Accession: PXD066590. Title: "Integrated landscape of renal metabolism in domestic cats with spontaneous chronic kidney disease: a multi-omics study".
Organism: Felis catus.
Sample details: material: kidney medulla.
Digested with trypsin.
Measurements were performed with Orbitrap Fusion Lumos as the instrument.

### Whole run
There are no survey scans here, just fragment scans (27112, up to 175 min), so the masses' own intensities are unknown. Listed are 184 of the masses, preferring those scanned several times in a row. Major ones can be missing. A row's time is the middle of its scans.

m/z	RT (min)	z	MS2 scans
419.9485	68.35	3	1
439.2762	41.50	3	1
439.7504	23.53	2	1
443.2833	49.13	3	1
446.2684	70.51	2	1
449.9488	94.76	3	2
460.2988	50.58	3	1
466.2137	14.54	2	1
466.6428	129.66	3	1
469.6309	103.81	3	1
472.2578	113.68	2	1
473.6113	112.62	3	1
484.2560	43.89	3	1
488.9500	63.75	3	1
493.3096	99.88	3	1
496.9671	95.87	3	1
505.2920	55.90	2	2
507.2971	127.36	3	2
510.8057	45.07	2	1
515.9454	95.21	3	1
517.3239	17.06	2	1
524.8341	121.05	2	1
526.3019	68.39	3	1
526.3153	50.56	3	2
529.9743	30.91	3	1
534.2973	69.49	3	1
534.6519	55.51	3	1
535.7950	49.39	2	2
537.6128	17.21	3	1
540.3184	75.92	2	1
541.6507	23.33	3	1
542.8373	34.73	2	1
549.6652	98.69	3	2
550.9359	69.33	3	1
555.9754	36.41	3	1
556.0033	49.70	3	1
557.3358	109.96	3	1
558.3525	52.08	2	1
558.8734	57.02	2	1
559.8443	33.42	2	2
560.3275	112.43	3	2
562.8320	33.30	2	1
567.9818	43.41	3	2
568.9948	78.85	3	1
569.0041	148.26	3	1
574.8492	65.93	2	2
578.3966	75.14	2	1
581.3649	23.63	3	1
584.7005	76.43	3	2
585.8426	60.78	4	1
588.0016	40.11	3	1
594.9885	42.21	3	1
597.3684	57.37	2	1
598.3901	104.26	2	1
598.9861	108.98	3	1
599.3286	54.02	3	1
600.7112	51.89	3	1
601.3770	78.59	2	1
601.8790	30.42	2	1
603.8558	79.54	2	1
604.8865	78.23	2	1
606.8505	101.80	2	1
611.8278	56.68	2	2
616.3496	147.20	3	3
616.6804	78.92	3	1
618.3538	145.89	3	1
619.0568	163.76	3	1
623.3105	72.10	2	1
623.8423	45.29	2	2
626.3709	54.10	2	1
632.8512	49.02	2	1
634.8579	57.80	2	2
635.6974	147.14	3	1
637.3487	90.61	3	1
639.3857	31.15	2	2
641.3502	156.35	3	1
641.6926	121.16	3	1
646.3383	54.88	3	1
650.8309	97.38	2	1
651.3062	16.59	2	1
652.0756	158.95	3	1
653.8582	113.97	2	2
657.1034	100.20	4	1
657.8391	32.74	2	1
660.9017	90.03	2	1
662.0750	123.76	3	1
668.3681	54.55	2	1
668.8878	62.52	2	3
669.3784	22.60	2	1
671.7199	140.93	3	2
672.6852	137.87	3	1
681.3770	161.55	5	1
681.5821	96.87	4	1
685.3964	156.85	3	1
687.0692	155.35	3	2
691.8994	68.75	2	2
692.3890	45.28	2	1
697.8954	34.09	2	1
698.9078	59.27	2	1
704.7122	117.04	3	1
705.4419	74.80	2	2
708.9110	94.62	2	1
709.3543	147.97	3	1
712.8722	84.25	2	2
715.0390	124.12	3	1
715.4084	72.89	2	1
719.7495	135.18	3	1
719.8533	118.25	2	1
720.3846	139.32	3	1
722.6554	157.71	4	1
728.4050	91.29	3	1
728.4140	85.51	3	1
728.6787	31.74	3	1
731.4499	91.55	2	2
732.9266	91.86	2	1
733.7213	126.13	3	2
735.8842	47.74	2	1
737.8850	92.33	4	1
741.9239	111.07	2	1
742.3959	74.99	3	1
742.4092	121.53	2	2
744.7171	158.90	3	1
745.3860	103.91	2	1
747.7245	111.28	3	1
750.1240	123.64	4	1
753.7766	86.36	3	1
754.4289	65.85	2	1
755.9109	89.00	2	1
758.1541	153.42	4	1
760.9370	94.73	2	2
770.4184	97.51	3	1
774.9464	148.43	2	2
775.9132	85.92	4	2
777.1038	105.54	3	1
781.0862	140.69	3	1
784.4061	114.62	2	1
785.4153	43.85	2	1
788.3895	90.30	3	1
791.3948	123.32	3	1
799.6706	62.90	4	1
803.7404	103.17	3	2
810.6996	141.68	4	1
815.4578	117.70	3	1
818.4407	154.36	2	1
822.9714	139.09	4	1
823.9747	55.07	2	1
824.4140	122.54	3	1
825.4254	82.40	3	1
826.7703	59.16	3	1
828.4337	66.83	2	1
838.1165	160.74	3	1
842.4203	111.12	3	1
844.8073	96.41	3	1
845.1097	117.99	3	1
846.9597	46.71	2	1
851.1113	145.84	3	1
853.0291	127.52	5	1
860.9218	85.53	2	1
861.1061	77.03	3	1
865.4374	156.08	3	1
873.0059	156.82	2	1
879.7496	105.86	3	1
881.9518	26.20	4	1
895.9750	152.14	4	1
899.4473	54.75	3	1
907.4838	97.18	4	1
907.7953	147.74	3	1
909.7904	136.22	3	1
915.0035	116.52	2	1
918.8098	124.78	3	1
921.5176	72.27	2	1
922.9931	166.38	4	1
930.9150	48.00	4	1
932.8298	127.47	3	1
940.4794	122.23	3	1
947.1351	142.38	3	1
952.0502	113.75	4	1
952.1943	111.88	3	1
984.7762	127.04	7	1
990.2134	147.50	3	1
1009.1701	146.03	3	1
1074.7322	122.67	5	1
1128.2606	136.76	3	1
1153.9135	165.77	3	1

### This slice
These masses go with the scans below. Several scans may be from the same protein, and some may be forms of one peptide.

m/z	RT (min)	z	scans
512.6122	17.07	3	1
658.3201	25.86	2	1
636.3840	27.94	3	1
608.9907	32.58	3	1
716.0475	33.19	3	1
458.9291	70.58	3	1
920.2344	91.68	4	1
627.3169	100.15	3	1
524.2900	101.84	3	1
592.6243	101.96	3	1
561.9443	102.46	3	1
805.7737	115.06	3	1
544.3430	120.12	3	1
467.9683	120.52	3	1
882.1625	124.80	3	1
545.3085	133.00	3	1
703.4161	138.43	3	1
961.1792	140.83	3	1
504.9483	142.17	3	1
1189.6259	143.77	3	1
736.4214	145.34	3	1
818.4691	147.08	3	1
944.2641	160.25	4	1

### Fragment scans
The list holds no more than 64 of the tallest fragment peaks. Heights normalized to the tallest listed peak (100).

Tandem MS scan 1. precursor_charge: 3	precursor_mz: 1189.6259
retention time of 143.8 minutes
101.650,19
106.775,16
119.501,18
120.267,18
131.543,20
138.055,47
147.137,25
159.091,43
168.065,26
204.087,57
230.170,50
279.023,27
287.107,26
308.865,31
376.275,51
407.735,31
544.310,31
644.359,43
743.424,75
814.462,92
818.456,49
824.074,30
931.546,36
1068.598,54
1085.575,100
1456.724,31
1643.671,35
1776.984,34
ID: [TMT6plex]-ASQAGVAVGDWVLSIDGENAGGLTHIEAQNK[TMT6plex] as its M+1 isotope
Confidence: strong
Source protein: PDZ and LIM domain protein 7 (PDLIM7, A0ABI7Y8F4)
Annotation: 159.091: immonium W | 230.170: whole tag | 376.275: y1 | 644.359: b5 | 743.424: b6 | 814.462: b7 | 818.456: y5 | 931.546: y6 | 1068.598: y7 | 1085.575: b10

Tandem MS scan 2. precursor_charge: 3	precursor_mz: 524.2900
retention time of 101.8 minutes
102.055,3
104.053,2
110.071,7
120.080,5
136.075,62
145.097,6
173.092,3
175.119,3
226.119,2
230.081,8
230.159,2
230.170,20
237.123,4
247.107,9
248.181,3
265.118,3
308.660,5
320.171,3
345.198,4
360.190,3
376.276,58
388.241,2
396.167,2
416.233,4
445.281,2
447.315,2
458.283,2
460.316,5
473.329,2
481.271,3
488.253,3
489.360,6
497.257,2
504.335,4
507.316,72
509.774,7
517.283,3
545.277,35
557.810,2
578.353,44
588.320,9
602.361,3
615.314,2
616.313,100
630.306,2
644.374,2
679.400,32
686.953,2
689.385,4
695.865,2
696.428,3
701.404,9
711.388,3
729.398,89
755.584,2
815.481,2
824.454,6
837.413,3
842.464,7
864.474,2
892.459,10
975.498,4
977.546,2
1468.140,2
ID: [TMT6plex]-DAEALYTAMK[TMT6plex]
Confidence: very strong
Source protein: Annexin (ANXA6, A0ABI7Y8N5)
Annotation: 102.055: immonium E | 104.053: immonium M | 136.075: immonium Y | 145.097: internal TA-CO | 173.092: internal TA | 230.170: whole tag | 237.123: internal YT-CO | 247.107: internal YT-H2O | 265.118: internal YT | 345.198: b1 | 376.276: y1 | 388.241: a2 | 416.233: b2 | 507.316: y2 | 517.283: a3 | 545.277: b3 | 578.353: y3 | 588.320: a4 | 616.313: b4 | 679.400: y4 | 701.404: a5 | 711.388: b5-H2O | 729.398: b5 | 824.454: y5-H2O | 842.464: y5 | 892.459: b6 | 975.498: b7-H2O

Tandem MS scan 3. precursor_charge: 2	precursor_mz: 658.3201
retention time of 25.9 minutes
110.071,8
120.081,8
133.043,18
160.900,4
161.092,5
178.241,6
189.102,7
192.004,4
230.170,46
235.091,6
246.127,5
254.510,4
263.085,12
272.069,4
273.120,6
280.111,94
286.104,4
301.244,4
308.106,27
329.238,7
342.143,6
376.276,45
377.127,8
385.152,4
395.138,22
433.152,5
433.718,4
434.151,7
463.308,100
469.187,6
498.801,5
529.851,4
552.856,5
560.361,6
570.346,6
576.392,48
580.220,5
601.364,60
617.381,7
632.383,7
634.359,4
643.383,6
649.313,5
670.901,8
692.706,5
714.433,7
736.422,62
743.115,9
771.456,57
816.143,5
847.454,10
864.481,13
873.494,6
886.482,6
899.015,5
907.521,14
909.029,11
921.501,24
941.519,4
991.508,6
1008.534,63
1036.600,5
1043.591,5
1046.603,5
ID: C[Carbamidomethyl]FSGQC[Carbamidomethyl]ISK[TMT6plex]
Confidence: very strong
Source protein: Complement component C7 (C7, A0ABI7YWA4)
Annotation: 120.081: immonium F | 133.043: a1 | 230.170: whole tag | 273.120: internal SGQ | 280.111: a2 | 308.106: b2 | 376.276: y1 | 377.127: b3-H2O | 395.138: b3 | 433.152: internal SGQC[Carbamidomethyl] | 434.151: b4-H2O | 463.308: y2 | 576.392: y3 | 580.220: b5 | 649.313: precursor-H2O++ | 736.422: y4 | 847.454: y5-NH3 | 864.481: y5 | 921.501: y6 | 991.508: y7-NH3 | 1008.534: y7

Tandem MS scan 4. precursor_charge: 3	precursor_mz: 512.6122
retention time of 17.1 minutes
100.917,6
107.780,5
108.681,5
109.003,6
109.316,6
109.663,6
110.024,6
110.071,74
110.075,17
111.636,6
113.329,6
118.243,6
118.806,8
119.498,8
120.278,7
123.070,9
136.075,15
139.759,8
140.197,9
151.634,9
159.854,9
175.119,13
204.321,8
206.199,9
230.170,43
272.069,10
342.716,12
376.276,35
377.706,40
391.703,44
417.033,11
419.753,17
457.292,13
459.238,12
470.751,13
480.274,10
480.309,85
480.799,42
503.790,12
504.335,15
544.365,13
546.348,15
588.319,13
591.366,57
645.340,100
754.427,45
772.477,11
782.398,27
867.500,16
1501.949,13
ID: [TMT6plex]-SSPSGHYSQK[TMT6plex]
Confidence: very strong
Source protein: OCIA domain-containing protein 1 (OCIAD1, A0ABI7W5U7)
Annotation: 110.071: immonium H | 136.075: immonium Y | 230.170: whole tag | 376.276: y1 | 391.703: b6++ | 504.335: y2 | 588.319: b4 | 591.366: y3 | 645.340: b5 | 754.427: y4 | 782.398: b6

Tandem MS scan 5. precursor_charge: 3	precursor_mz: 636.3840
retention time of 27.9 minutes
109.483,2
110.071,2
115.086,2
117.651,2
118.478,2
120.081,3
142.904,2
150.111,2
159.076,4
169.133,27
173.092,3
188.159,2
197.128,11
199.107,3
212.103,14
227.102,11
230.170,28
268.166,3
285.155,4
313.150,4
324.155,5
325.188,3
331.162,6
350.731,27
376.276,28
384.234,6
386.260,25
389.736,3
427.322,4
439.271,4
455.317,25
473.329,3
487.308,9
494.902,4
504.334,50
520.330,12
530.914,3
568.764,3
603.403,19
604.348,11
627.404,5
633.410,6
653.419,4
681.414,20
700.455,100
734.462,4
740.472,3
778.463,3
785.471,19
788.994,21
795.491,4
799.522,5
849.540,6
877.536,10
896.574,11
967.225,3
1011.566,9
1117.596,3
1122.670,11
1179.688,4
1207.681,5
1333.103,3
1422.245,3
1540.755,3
ID: ASATPK[TMT6plex]PEPVPVQK[TMT6plex]
Confidence: very strong
Source protein: PDZ and LIM domain 5 (PDLIM5, A0ABI7XXG6)
Annotation: 159.076: b2 | 169.133: internal PV-CO | 173.092: internal AT | 197.128: internal PV | 199.107: internal TP | 212.103: b3-H2O | 227.102: internal PE | 230.170: whole tag | 313.150: b4-H2O | 324.155: internal PEP | 325.188: internal PVQ | 331.162: b4 | 350.731: y4++ | 376.276: y1 | 384.234: b6-H2O++ | 427.322: internal PK[TMT6plex]-CO | 455.317: internal PK[TMT6plex] | 487.308: y2-NH3 | 504.334: y2 | 603.403: y3 | 604.348: b10++ | 627.404: internal ATPK[TMT6plex] | 653.419: internal TPK[TMT6plex]P | 681.414: internal PK[TMT6plex]PE | 700.455: y4 | 740.472: y9++ | 778.463: internal PK[TMT6plex]PEP | 785.471: b6 | 788.994: y10++ | 799.522: y5 | 877.536: internal PK[TMT6plex]PEPV | 896.574: y6 | 1011.566: b8 | 1122.670: y8 | 1179.688: a10 | 1207.681: b10

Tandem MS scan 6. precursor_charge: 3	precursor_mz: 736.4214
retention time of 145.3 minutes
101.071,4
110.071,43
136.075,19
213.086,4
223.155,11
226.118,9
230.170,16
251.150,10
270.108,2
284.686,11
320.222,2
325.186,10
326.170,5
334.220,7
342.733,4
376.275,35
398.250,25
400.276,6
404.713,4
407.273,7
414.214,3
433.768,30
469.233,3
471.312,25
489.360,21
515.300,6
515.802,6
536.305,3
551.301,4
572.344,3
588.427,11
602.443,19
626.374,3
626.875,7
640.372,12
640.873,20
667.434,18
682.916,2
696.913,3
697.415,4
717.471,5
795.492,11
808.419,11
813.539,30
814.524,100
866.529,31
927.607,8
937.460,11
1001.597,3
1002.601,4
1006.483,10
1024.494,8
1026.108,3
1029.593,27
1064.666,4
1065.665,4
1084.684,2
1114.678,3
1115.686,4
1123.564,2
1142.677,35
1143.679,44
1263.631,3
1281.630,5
ID: [TMT6plex]-YASWAESVTGLPQVIK[TMT6plex]
Confidence: very strong
Source protein: Complement component C7 (C7, A0ABI7YWA4)
Annotation: 101.071: immonium Q | 136.075: immonium Y | 230.170: whole tag | 325.186: internal PQV | 376.275: y1 | 407.273: y5++ | 489.360: y2 | 551.301: b3 | 588.427: y3 | 808.419: b5 | 813.539: y5 | 937.460: b6 | 1006.483: b7-H2O | 1024.494: b7 | 1084.684: y8 | 1123.564: b8 | 1281.630: b10

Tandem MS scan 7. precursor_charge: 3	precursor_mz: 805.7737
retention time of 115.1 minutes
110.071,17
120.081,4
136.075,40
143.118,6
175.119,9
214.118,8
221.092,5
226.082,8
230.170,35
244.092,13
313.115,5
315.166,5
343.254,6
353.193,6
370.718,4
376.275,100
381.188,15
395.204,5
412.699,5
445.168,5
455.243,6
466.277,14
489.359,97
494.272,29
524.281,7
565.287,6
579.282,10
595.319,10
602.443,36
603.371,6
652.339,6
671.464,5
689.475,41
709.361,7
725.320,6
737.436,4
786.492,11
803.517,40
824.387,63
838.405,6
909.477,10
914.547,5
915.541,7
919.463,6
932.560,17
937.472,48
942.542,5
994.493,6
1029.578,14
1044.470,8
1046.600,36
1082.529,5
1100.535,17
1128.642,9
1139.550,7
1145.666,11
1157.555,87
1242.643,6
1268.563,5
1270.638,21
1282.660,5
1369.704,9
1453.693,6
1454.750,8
ID: VGSHITGGDIYGIVNENSLIK[TMT6plex]
Confidence: very strong
Source protein: V-type proton ATPase catalytic subunit A (ATP6V1A, A0ABI7XGE4)
Annotation: 110.071: immonium H | 136.075: immonium Y | 214.118: internal VN | 221.092: internal YG | 226.082: internal NE-H2O | 230.170: whole tag | 244.092: internal NE | 315.166: internal NSL | 353.193: a4 | 376.275: y1 | 381.188: b4 | 395.204: internal GSHI | 412.699: b9++ | 445.168: internal NENS | 466.277: a5 | 489.359: y2 | 494.272: b5 | 579.282: b12++ | 595.319: b6 | 602.443: y3 | 652.339: b7 | 671.464: y4-H2O | 689.475: y4 | 709.361: b8 | 786.492: y5-NH3 | 803.517: y5 | 824.387: b9 | 909.477: a10 | 914.547: y6-H2O | 915.541: y6-NH3 | 919.463: b10-H2O | 932.560: y6 | 937.472: b10 | 1029.578: y7-NH3 | 1046.600: y7 | 1082.529: b11-H2O | 1100.535: b11 | 1128.642: y8-NH3 | 1139.550: b12-H2O | 1145.666: y8 | 1157.555: b12 | 1242.643: a13 | 1270.638: b13 | 1369.704: b14

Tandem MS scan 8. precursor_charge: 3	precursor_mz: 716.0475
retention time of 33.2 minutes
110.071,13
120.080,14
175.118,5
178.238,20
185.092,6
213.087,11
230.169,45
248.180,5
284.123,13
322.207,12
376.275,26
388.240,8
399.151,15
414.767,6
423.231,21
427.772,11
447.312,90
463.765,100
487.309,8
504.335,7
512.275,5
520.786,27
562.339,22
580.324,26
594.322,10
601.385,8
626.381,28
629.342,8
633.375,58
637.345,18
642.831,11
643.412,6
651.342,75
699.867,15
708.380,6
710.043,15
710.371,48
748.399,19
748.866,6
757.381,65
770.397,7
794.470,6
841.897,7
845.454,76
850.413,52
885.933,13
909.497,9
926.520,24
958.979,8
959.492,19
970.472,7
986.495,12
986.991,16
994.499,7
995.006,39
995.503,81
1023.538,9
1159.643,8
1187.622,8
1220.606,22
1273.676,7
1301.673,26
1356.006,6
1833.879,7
ID: [TMT6plex]-GTVRPADNFNPDADAK[TMT6plex]
Confidence: very strong
Source protein: Annexin (ANXA6, A0ABI7Y8N5)
Annotation: 120.080: immonium F | 185.092: internal PD-CO | 213.087: internal PD | 230.169: whole tag | 284.123: internal PAD | 322.207: b4++ | 376.275: y1 | 388.240: b2 | 399.151: internal PDAD | 423.231: y6++ | 447.312: y2 | 463.765: b7++ | 487.309: b3 | 512.275: b8-NH3++ | 520.786: b8++ | 562.339: y3 | 594.322: b9++ | 626.381: b4-NH3 | 633.375: y4 | 642.831: b10-NH3++ | 643.412: b4 | 651.342: b10++ | 699.867: b11++ | 710.043: precursor-H2O+++ | 710.371: precursor-NH3+++ | 748.399: y5 | 748.866: b12-NH3++ | 757.381: b12++ | 794.470: b6-NH3 | 841.897: b14-NH3++ | 845.454: y6 | 850.413: b14++ | 885.933: b15++ | 909.497: b7-NH3 | 926.520: b7 | 959.492: y7 | 1023.538: b8-NH3 | 1220.606: y9 | 1273.676: a10 | 1301.673: b10

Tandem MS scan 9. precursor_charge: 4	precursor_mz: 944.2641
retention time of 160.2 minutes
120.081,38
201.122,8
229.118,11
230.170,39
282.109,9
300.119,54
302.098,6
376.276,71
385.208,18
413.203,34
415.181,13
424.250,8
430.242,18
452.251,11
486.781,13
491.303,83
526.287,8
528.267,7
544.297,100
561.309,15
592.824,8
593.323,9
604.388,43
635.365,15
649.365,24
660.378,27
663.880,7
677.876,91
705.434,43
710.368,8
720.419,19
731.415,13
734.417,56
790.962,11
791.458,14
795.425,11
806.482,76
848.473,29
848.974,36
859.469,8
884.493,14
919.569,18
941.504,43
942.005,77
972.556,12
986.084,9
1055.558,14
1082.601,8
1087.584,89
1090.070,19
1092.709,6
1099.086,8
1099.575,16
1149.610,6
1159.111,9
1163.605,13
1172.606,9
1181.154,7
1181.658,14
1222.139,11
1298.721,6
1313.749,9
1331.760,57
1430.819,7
ID: [TMT6plex]-GHHVAQLDPLGILDADLDSFVPSDLITTIDK[TMT6plex]
Confidence: very strong
Source protein: oxoglutarate dehydrogenase (succinyl-transferring) (OGDHL, A0ABI7WQU9)
Annotation: 120.081: immonium F | 201.122: internal LD-CO | 229.118: internal LD | 230.170: whole tag | 282.109: internal PSD-H2O | 300.119: internal PSD | 302.098: internal DAD | 376.276: y1 | 413.203: internal PSDL | 415.181: internal LDAD | 424.250: b2 | 430.242: b6++ | 452.251: b11+++ | 486.781: b7++ | 491.303: y2 | 526.287: internal PSDLI | 544.297: b8++ | 561.309: b3 | 592.824: b9++ | 593.323: b9++ 13C | 604.388: y3 | 649.365: b10++ | 660.378: b4 | 677.876: b11++ | 705.434: y4 | 731.415: b5 | 734.417: b12++ | 790.962: b13++ | 791.458: b13++ 13C | 806.482: y5 | 848.473: b14++ | 848.974: b14++ 13C | 859.469: b6 | 919.569: y6 | 941.504: b16++ | 942.005: b16++ 13C | 972.556: b7 | 1055.558: b18++ | 1087.584: b8 | 1090.070: b19-H2O++ | 1099.086: b19++ | 1163.605: b20-H2O++ | 1172.606: b20++ | 1222.139: b21++ | 1313.749: y10-H2O | 1331.760: y10 | 1430.819: y11

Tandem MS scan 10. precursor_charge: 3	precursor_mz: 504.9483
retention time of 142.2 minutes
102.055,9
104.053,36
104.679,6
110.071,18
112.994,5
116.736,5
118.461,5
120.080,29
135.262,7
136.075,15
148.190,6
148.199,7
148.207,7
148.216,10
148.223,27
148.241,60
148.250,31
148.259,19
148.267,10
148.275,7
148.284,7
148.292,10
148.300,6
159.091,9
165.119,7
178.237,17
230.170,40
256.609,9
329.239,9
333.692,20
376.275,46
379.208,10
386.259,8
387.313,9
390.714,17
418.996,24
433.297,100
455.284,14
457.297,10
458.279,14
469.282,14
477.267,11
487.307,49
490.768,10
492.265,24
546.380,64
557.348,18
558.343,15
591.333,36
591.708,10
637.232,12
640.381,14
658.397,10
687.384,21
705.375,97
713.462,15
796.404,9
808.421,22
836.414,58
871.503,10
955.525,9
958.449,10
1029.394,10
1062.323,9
ID: [TMT6plex]-DFVNMMLGK[TMT6plex]
Confidence: very strong
Source protein: Allograft inflammatory factor 1 like (AIF1L, A0ABI8APK7)
Annotation: 104.053: immonium M | 120.080: immonium F | 230.170: whole tag | 376.275: y1 | 433.297: y2 | 492.265: b2 | 546.380: y3 | 591.333: b3 | 705.375: b4 | 808.421: a5 | 836.414: b5

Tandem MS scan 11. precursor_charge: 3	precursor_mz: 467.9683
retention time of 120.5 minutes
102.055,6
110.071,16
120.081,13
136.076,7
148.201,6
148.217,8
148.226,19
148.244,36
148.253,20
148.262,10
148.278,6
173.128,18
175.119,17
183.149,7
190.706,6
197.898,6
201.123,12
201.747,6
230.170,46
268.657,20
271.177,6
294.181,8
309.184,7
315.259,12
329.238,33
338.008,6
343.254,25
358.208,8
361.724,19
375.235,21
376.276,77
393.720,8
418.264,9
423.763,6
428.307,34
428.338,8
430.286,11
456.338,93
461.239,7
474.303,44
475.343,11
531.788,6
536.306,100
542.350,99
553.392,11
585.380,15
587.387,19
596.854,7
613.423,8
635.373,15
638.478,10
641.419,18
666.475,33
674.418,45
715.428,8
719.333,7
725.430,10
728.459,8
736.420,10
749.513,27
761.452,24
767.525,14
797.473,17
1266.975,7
ID: [TMT6plex]-ILPLTVC[Carbamidomethyl]K[TMT6plex]
Confidence: very strong
Source protein: Complement component C7 (C7, A0ABI7YWA4)
Annotation: 230.170: whole tag | 268.657: y2++ | 315.259: a1 | 343.254: b1 | 376.276: y1 | 456.338: b2 | 536.306: y2 | 553.392: b3 | 635.373: y3 | 638.478: a4 | 666.475: b4 | 736.420: y4 | 749.513: b5-H2O | 767.525: b5

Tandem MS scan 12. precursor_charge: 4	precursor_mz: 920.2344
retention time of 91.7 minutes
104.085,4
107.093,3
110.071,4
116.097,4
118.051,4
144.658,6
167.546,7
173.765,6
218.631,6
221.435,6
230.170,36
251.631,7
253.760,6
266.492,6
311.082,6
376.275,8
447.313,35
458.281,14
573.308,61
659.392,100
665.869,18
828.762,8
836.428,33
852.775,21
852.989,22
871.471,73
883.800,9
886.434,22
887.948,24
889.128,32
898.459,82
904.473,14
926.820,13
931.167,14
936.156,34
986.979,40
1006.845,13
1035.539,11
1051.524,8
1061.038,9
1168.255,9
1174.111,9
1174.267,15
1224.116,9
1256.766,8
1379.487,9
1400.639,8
ID: unknown

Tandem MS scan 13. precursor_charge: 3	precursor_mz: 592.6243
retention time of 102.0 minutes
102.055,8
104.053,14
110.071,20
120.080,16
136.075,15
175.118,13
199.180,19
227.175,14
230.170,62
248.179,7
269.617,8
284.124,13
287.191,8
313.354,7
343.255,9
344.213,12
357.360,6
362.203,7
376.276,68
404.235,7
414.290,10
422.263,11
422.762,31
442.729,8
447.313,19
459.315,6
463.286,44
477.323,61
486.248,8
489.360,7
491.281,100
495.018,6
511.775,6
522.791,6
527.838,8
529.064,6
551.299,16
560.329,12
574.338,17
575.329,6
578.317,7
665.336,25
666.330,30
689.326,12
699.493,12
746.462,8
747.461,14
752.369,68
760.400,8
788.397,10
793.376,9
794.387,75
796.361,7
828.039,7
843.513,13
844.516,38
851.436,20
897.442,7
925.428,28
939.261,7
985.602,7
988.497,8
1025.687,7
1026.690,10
ID: [TMT6plex]-SSFDQMVSGASFQR
Confidence: very strong
Source protein: oxoglutarate dehydrogenase (succinyl-transferring) (OGDHL, A0ABI7WQU9)
Annotation: 104.053: immonium M | 120.080: immonium F | 175.118: y1 | 230.170: whole tag | 404.235: b2 | 551.299: b3 | 665.336: y6 | 666.330: b4 | 752.369: y7 | 794.387: b5 | 851.436: y8 | 925.428: b6

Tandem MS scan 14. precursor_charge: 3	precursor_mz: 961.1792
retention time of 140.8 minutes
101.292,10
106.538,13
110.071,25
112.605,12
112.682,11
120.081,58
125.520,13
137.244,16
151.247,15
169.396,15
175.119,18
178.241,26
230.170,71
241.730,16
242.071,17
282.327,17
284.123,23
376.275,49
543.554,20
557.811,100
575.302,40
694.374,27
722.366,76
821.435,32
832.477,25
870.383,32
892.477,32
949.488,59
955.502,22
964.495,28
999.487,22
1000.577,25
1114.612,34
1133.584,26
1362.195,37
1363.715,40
ID: [TMT6plex]-GGSSGFVAGLSFLELDNPAGNK[TMT6plex]ER as its M+1 isotope
Confidence: strong
Source protein: Complement component C7 (C7, A0ABI7YWA4)
Annotation: 120.081: immonium F | 175.119: y1 | 230.170: whole tag | 557.811: y8++ | 575.302: b5 | 694.374: a6 | 722.366: b6 | 821.435: b7 | 832.477: y5 | 892.477: b8 | 949.488: b9 | 1000.577: y7 | 1114.612: y8

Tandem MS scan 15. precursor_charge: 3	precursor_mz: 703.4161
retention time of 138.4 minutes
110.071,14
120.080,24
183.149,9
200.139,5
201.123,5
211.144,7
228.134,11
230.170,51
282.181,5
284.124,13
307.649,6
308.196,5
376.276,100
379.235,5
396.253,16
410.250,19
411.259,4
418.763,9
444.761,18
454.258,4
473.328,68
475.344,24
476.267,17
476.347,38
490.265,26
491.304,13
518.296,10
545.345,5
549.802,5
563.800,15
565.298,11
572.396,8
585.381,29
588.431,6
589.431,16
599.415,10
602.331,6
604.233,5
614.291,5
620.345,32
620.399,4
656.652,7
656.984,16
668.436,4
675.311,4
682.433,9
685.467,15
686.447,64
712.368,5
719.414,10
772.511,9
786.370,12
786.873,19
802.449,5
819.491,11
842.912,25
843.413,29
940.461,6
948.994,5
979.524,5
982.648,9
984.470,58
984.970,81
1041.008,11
ID: [TMT6plex]-LLEPHC[Carbamidomethyl]FPLSLVPK[TMT6plex]
Confidence: very strong
Source protein: Complement component C7 (C7, A0ABI7YWA4)
Annotation: 110.071: immonium H | 120.080: immonium F | 230.170: whole tag | 376.276: y1 | 410.250: b5++ | 411.259: internal PLSL | 473.328: y2 | 490.265: b6++ | 563.800: b7++ | 572.396: y3 | 585.381: b3 | 682.433: b4 | 772.511: y5 | 819.491: b5 | 979.524: b6 | 982.648: y7

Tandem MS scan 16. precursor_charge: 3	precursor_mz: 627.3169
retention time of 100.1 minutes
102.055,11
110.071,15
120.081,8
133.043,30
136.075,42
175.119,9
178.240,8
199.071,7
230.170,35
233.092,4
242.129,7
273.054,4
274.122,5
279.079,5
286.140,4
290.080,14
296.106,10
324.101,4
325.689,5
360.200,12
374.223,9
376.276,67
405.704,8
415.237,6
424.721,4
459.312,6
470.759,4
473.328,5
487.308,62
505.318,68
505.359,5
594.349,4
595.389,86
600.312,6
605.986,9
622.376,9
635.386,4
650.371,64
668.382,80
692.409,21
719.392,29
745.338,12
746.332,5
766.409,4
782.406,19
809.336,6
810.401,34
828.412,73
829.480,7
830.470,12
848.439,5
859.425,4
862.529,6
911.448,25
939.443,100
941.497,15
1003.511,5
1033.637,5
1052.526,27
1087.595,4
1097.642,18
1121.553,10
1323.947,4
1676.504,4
ID: [TMT6plex]-GSLYC[Carbamidomethyl]ELC[Carbamidomethyl]YEK[TMT6plex]
Confidence: very strong
Source protein: PDZ and LIM domain 5 (PDLIM5, A0ABI7XXG6)
Annotation: 102.055: immonium E | 133.043: immonium C(cam) | 136.075: immonium Y | 230.170: whole tag | 274.122: internal LC[Carbamidomethyl] | 290.080: internal C[Carbamidomethyl]E | 296.106: internal YC[Carbamidomethyl]-CO | 324.101: internal YC[Carbamidomethyl] | 325.689: y3-H2O++ | 374.223: b2 | 376.276: y1 | 405.704: y4-H2O++ | 459.312: a3 | 487.308: b3 | 505.318: y2 | 622.376: a4 | 650.371: b4 | 668.382: y3 | 782.406: a5 | 810.401: b5 | 828.412: y4 | 911.448: a6 | 939.443: b6 | 941.497: y5 | 1052.526: b7

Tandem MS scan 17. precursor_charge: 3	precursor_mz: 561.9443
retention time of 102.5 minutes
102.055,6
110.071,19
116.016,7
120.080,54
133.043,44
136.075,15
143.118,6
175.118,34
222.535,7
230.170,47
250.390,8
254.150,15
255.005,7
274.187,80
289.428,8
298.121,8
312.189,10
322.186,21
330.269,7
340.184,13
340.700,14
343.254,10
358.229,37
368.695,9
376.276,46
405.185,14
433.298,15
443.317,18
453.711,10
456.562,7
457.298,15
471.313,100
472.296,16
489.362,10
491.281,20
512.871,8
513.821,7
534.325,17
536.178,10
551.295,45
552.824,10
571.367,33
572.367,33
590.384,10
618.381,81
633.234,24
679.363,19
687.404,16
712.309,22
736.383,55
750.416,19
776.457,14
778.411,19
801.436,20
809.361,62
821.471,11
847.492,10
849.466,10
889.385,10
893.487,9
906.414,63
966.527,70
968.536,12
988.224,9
ID: [TMT6plex]-GAIFC[Carbamidomethyl]PPC[Carbamidomethyl]YDVR
Confidence: very strong
Source protein: PDZ and LIM domain protein 7 (PDLIM7, A0ABI7Y8F4)
Annotation: 120.080: immonium F | 133.043: immonium C(cam) | 136.075: immonium Y | 175.118: y1 | 230.170: whole tag | 274.187: y2 | 358.229: b2 | 405.185: y6++ | 443.317: a3 | 453.711: y7++ | 471.313: b3 | 536.178: internal PC[Carbamidomethyl]YD | 590.384: a4 | 618.381: b4 | 633.234: internal PPC[Carbamidomethyl]YD | 712.309: y5 | 750.416: a5 | 778.411: b5 | 809.361: y6 | 889.385: y7-NH3 | 906.414: y7

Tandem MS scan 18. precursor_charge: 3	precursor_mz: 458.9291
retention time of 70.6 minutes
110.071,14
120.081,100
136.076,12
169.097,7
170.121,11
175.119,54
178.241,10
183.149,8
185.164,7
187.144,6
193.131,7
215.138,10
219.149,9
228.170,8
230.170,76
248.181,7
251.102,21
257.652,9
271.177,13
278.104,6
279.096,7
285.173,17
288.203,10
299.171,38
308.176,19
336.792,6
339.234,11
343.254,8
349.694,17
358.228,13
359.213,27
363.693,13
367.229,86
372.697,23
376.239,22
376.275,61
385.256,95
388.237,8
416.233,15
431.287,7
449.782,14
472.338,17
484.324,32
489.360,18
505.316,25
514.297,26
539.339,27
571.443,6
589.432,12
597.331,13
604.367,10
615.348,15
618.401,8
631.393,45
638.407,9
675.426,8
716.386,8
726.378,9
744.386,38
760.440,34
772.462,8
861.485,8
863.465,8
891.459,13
ID: [TMT6plex]-HFTEFVPLR
Confidence: very strong
Source protein: V-type proton ATPase catalytic subunit A (ATP6V1A, A0ABI7XGE4)
Annotation: 110.071: immonium H | 120.081: immonium F | 175.119: y1 | 193.131: y3++ | 230.170: whole tag | 257.652: b2++ | 271.177: y2-NH3 | 288.203: y2 | 299.171: b3-H2O++ | 308.176: b3++ | 339.234: a1 | 363.693: b4-H2O++ | 367.229: b1 | 372.697: b4++ | 385.256: y3 | 484.324: y4 | 514.297: b2 | 597.331: b3-H2O | 615.348: b3 | 631.393: y5 | 726.378: b4-H2O | 744.386: b4 | 760.440: y6 | 861.485: y7 | 863.465: a5 | 891.459: b5

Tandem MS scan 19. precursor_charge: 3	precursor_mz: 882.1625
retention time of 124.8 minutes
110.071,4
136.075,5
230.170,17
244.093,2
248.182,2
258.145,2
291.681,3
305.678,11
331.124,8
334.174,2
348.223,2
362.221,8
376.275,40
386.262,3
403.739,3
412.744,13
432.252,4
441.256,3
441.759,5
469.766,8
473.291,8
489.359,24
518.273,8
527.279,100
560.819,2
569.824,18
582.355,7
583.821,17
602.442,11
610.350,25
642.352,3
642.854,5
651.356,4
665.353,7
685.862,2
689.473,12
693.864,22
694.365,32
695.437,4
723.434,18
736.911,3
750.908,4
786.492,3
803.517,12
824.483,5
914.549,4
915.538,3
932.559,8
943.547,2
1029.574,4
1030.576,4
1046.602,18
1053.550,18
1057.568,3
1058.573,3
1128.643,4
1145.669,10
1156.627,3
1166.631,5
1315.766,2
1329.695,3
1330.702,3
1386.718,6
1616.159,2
Compared with scan 7, the neutral mass is about 229.17 Da heavier. Recurring here: scan 7's y1, y2, y3, y4, y5, y6, y7 and y8. Moved by the same mass, divided by the ion's charge: scan 7's b4 to 610.350, b5 to 723.434, b6 to 824.483, b9 to 1053.550, b9++ to 527.279.
ID: [TMT6plex]-VGSHITGGDIYGIVNENSLIK[TMT6plex]
Confidence: very strong
Source protein: V-type proton ATPase catalytic subunit A (ATP6V1A, A0ABI7XGE4)
Annotation: 110.071: immonium H | 136.075: immonium Y | 230.170: whole tag | 244.093: internal NE | 305.678: b4++ | 331.124: internal ENS | 334.174: internal IYG | 362.221: b5++ | 376.275: y1 | 386.262: b2 | 403.739: b6-H2O++ | 412.744: b6++ | 432.252: b7-H2O++ | 441.256: b7++ | 469.766: b8++ | 473.291: b3 | 489.359: y2 | 518.273: b9-H2O++ | 527.279: b9++ | 582.355: a4 | 583.821: b10++ | 602.442: y3 | 610.350: b4 | 665.353: b11++ | 689.473: y4 | 693.864: b12++ | 694.365: b12++ 13C | 695.437: a5 | 723.434: b5 | 786.492: y5-NH3 | 803.517: y5 | 824.483: b6 | 914.549: y6-H2O | 915.538: y6-NH3 | 932.559: y6 | 1029.574: y7-NH3 | 1030.576: y7-NH3 13C | 1046.602: y7 | 1053.550: b9 | 1128.643: y8-NH3 | 1145.669: y8 | 1166.631: b10 | 1315.766: y10 | 1329.695: b11 | 1330.702: b11 13C | 1386.718: b12

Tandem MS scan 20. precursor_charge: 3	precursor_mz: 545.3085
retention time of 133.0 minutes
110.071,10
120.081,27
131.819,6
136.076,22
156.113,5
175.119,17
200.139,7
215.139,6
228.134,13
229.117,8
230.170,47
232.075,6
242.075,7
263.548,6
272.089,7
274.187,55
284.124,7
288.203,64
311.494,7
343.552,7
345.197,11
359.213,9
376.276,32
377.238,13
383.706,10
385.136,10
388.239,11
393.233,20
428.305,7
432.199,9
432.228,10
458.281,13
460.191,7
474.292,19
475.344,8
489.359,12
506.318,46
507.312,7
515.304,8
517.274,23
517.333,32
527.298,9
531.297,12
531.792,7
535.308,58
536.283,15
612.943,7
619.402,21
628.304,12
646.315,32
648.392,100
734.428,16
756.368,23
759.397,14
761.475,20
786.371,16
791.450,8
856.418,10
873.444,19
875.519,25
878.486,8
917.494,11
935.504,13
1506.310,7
ID: [TMT6plex]-GTFLINLEGGDIR
Confidence: very strong
Source protein: isoleucine--tRNA ligase (IARS2, A0ABI7W322)
Annotation: 120.081: immonium F | 175.119: y1 | 230.170: whole tag | 288.203: y2 | 388.239: b2 | 507.312: a3 | 517.274: y5 | 535.308: b3 | 628.304: y6-H2O | 646.315: y6 | 648.392: b4 | 759.397: y7 | 761.475: b5 | 856.418: y8-NH3 | 873.444: y8 | 875.519: b6

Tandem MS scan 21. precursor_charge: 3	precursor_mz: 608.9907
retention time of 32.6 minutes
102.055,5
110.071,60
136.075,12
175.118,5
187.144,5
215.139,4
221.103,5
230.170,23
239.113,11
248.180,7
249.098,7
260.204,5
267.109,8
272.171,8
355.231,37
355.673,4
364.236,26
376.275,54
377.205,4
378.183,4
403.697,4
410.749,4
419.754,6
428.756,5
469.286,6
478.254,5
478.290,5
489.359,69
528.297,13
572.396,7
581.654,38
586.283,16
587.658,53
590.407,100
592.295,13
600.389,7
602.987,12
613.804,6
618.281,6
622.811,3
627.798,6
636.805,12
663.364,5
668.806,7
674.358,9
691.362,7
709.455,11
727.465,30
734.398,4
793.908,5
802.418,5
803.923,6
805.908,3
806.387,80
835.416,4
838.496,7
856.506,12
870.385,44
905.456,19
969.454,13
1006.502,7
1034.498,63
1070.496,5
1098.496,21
ID: [TMT6plex]-M[Oxidation]TNYDVEHTIK[TMT6plex]
Confidence: very strong
Source protein: Annexin (ANXA6, A0ABI7Y8N5)
Annotation: 102.055: immonium E | 110.071: immonium H | 136.075: immonium Y | 187.144: internal TI-CO | 215.139: internal TI | 221.103: internal HT-H2O | 230.170: whole tag | 239.113: internal HT | 249.098: internal EH-H2O | 267.109: internal EH | 355.231: y4-H2O++ | 364.236: y4++ | 376.275: y1 | 377.205: b1 | 419.754: y5-H2O++ | 428.756: y5++ | 469.286: y6-H2O++ | 478.254: b2 | 478.290: y6++ | 489.359: y2 | 528.297: b3-CH4SO | 572.396: y3-H2O | 587.658: precursor-CH4SO+++ | 590.407: y3 | 592.295: b3 | 602.987: precursor-H2O+++ | 618.281: b8++ | 668.806: b9++ | 674.358: y9++ | 691.362: b4-CH4SO | 709.455: y4-H2O | 727.465: y4 | 806.387: b5-CH4SO | 838.496: y5-H2O | 856.506: y5 | 870.385: b5 | 905.456: b6-CH4SO | 969.454: b6 | 1034.498: b7-CH4SO | 1070.496: a7 | 1098.496: b7

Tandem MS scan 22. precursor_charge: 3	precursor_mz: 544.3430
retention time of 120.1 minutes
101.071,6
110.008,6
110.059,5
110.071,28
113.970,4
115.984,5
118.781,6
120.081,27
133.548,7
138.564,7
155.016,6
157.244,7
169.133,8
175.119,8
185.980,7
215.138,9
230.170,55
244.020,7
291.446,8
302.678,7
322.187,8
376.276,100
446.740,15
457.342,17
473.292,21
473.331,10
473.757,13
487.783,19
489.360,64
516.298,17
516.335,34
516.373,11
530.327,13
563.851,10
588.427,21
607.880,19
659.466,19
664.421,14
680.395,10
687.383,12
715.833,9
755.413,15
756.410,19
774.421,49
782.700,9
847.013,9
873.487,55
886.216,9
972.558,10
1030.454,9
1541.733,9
ID: [TMT6plex]-IQTDSVVAVLK[TMT6plex]
Confidence: very strong
Source protein: Porphobilinogen deaminase (HMBS, D3W810)
Annotation: 101.071: immonium Q | 230.170: whole tag | 376.276: y1 | 489.360: y2 | 588.427: y3 | 659.466: y4 | 687.383: b4 | 756.410: b5-H2O | 774.421: b5 | 873.487: b6 | 972.558: b7

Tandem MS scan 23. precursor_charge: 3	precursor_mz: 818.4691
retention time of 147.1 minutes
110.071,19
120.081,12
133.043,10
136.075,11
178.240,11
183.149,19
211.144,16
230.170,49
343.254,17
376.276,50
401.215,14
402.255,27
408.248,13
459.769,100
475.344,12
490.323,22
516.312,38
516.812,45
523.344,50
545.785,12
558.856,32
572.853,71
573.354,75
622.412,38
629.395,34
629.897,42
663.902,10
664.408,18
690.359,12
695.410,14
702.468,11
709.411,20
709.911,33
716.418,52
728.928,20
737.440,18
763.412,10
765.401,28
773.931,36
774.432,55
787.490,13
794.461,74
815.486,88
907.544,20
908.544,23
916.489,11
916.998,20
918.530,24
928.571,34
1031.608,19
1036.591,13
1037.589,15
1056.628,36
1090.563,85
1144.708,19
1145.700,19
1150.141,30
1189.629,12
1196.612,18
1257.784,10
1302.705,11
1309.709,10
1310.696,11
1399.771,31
ID: [TMT6plex]-TK[TMT6plex]DDLIIC[Carbamidomethyl]EIGDVFK[TMT6plex]
Confidence: very strong
Source protein: POTRA domain-containing protein (SAMM50, A0ABI7YF38)
Annotation: 120.081: immonium F | 133.043: immonium C(cam) | 230.170: whole tag | 376.276: y1 | 402.255: b3++ | 459.769: b4++ | 516.312: b5++ | 516.812: b5++ 13C | 523.344: y2 | 572.853: b6++ | 573.354: b6++ 13C | 622.412: y3 | 629.395: b7++ | 629.897: b7++ 13C | 709.411: b8++ | 709.911: b8++ 13C | 737.440: y4 | 773.931: b9++ | 774.432: b9++ 13C | 794.461: y5 | 907.544: y6 | 908.544: y6 13C | 916.489: b12++ | 916.998: b12++ 13C | 918.530: b4 | 1031.608: b5 | 1036.591: y7 | 1037.589: y7 13C | 1144.708: b6 | 1196.612: y8 | 1257.784: b7 | 1309.709: y9
Probable co-eluting peptide: [TMT6plex]-IFPEVIQPLVPLDNHIPER, charge 3, m/z 819.14; its peaks: 401.215: y3 | 490.323: b2 | 716.418: b4 | 765.401: y6 | 815.486: b5 | 928.571: b6 | 1056.628: b7 | 1090.563: y9 | 1189.629: y10 | 1399.771: y12

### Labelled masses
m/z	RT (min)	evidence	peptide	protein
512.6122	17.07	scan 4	[TMT6plex]-SSPSGHYSQK[TMT6plex]	OCIAD1
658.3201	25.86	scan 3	C[Carbamidomethyl]FSGQC[Carbamidomethyl]ISK[TMT6plex]	Complement component C7 (A0ABI7YWA4)
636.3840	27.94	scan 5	ASATPK[TMT6plex]PEPVPVQK[TMT6plex]	PDLIM5
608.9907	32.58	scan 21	[TMT6plex]-M[Oxidation]TNYDVEHTIK[TMT6plex]	ANXA6
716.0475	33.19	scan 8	[TMT6plex]-GTVRPADNFNPDADAK[TMT6plex]	ANXA6
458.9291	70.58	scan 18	[TMT6plex]-HFTEFVPLR	ATP6V1A
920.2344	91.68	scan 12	unknown	-
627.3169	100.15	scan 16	[TMT6plex]-GSLYC[Carbamidomethyl]ELC[Carbamidomethyl]YEK[TMT6plex]	PDLIM5
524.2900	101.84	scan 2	[TMT6plex]-DAEALYTAMK[TMT6plex]	ANXA6
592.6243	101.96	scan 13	[TMT6plex]-SSFDQMVSGASFQR	OGDHL
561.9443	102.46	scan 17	[TMT6plex]-GAIFC[Carbamidomethyl]PPC[Carbamidomethyl]YDVR	PDLIM7
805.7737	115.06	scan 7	VGSHITGGDIYGIVNENSLIK[TMT6plex]	ATP6V1A
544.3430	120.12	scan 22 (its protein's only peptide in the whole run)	[TMT6plex]-IQTDSVVAVLK[TMT6plex]	HMBS (rests on one peptide)
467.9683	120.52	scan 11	[TMT6plex]-ILPLTVC[Carbamidomethyl]K[TMT6plex]	Complement component C7 (A0ABI7YWA4)
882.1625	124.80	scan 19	[TMT6plex]-VGSHITGGDIYGIVNENSLIK[TMT6plex]	ATP6V1A
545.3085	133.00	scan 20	[TMT6plex]-GTFLINLEGGDIR	IARS2
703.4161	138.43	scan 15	[TMT6plex]-LLEPHC[Carbamidomethyl]FPLSLVPK[TMT6plex]	Complement component C7 (A0ABI7YWA4)
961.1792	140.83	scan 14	[TMT6plex]-GGSSGFVAGLSFLELDNPAGNK[TMT6plex]ER as its M+1 isotope	Complement component C7 (A0ABI7YWA4)
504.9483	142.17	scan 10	[TMT6plex]-DFVNMMLGK[TMT6plex]	AIF1L
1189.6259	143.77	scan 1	[TMT6plex]-ASQAGVAVGDWVLSIDGENAGGLTHIEAQNK[TMT6plex] as its M+1 isotope	PDLIM7
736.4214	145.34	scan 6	[TMT6plex]-YASWAESVTGLPQVIK[TMT6plex]	Complement component C7 (A0ABI7YWA4)
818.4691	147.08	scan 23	[TMT6plex]-TK[TMT6plex]DDLIIC[Carbamidomethyl]EIGDVFK[TMT6plex]	SAMM50
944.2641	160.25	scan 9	[TMT6plex]-GHHVAQLDPLGILDADLDSFVPSDLITTIDK[TMT6plex]	OGDHL

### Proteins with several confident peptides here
- Scans 1 and 17: 2 peptides of PDZ and LIM domain protein 7 (PDLIM7, A0ABI7Y8F4). These scans cover residues 39-69 and 292-303 of its 424 residues.
- Scans 2, 8 and 21: 3 peptides of Annexin (ANXA6, A0ABI7Y8N5). These scans cover residues 92-101, 422-437 and 630-640 of its 734 residues.
- Scans 3, 6, 11, 14 and 15: 5 peptides of Complement component C7 (C7, A0ABI7YWA4). These scans cover residues 112-120, 400-439, 605-618 and 787-794 of its 893 residues.
- Scans 5 and 16: 2 peptides of PDZ and LIM domain 5 (PDLIM5, A0ABI7XXG6). These scans cover residues 84-97 and 469-479 of its 634 residues.
- Scans 7, 18 and 19: 2 peptides of V-type proton ATPase catalytic subunit A (ATP6V1A, A0ABI7XGE4). These scans cover residues 144-164 and 469-477 of its 618 residues.
- Scans 9 and 13: 2 peptides of oxoglutarate dehydrogenase (succinyl-transferring) (OGDHL, A0ABI7WQU9). These scans cover residues 124-154 and 852-865 of its 1006 residues.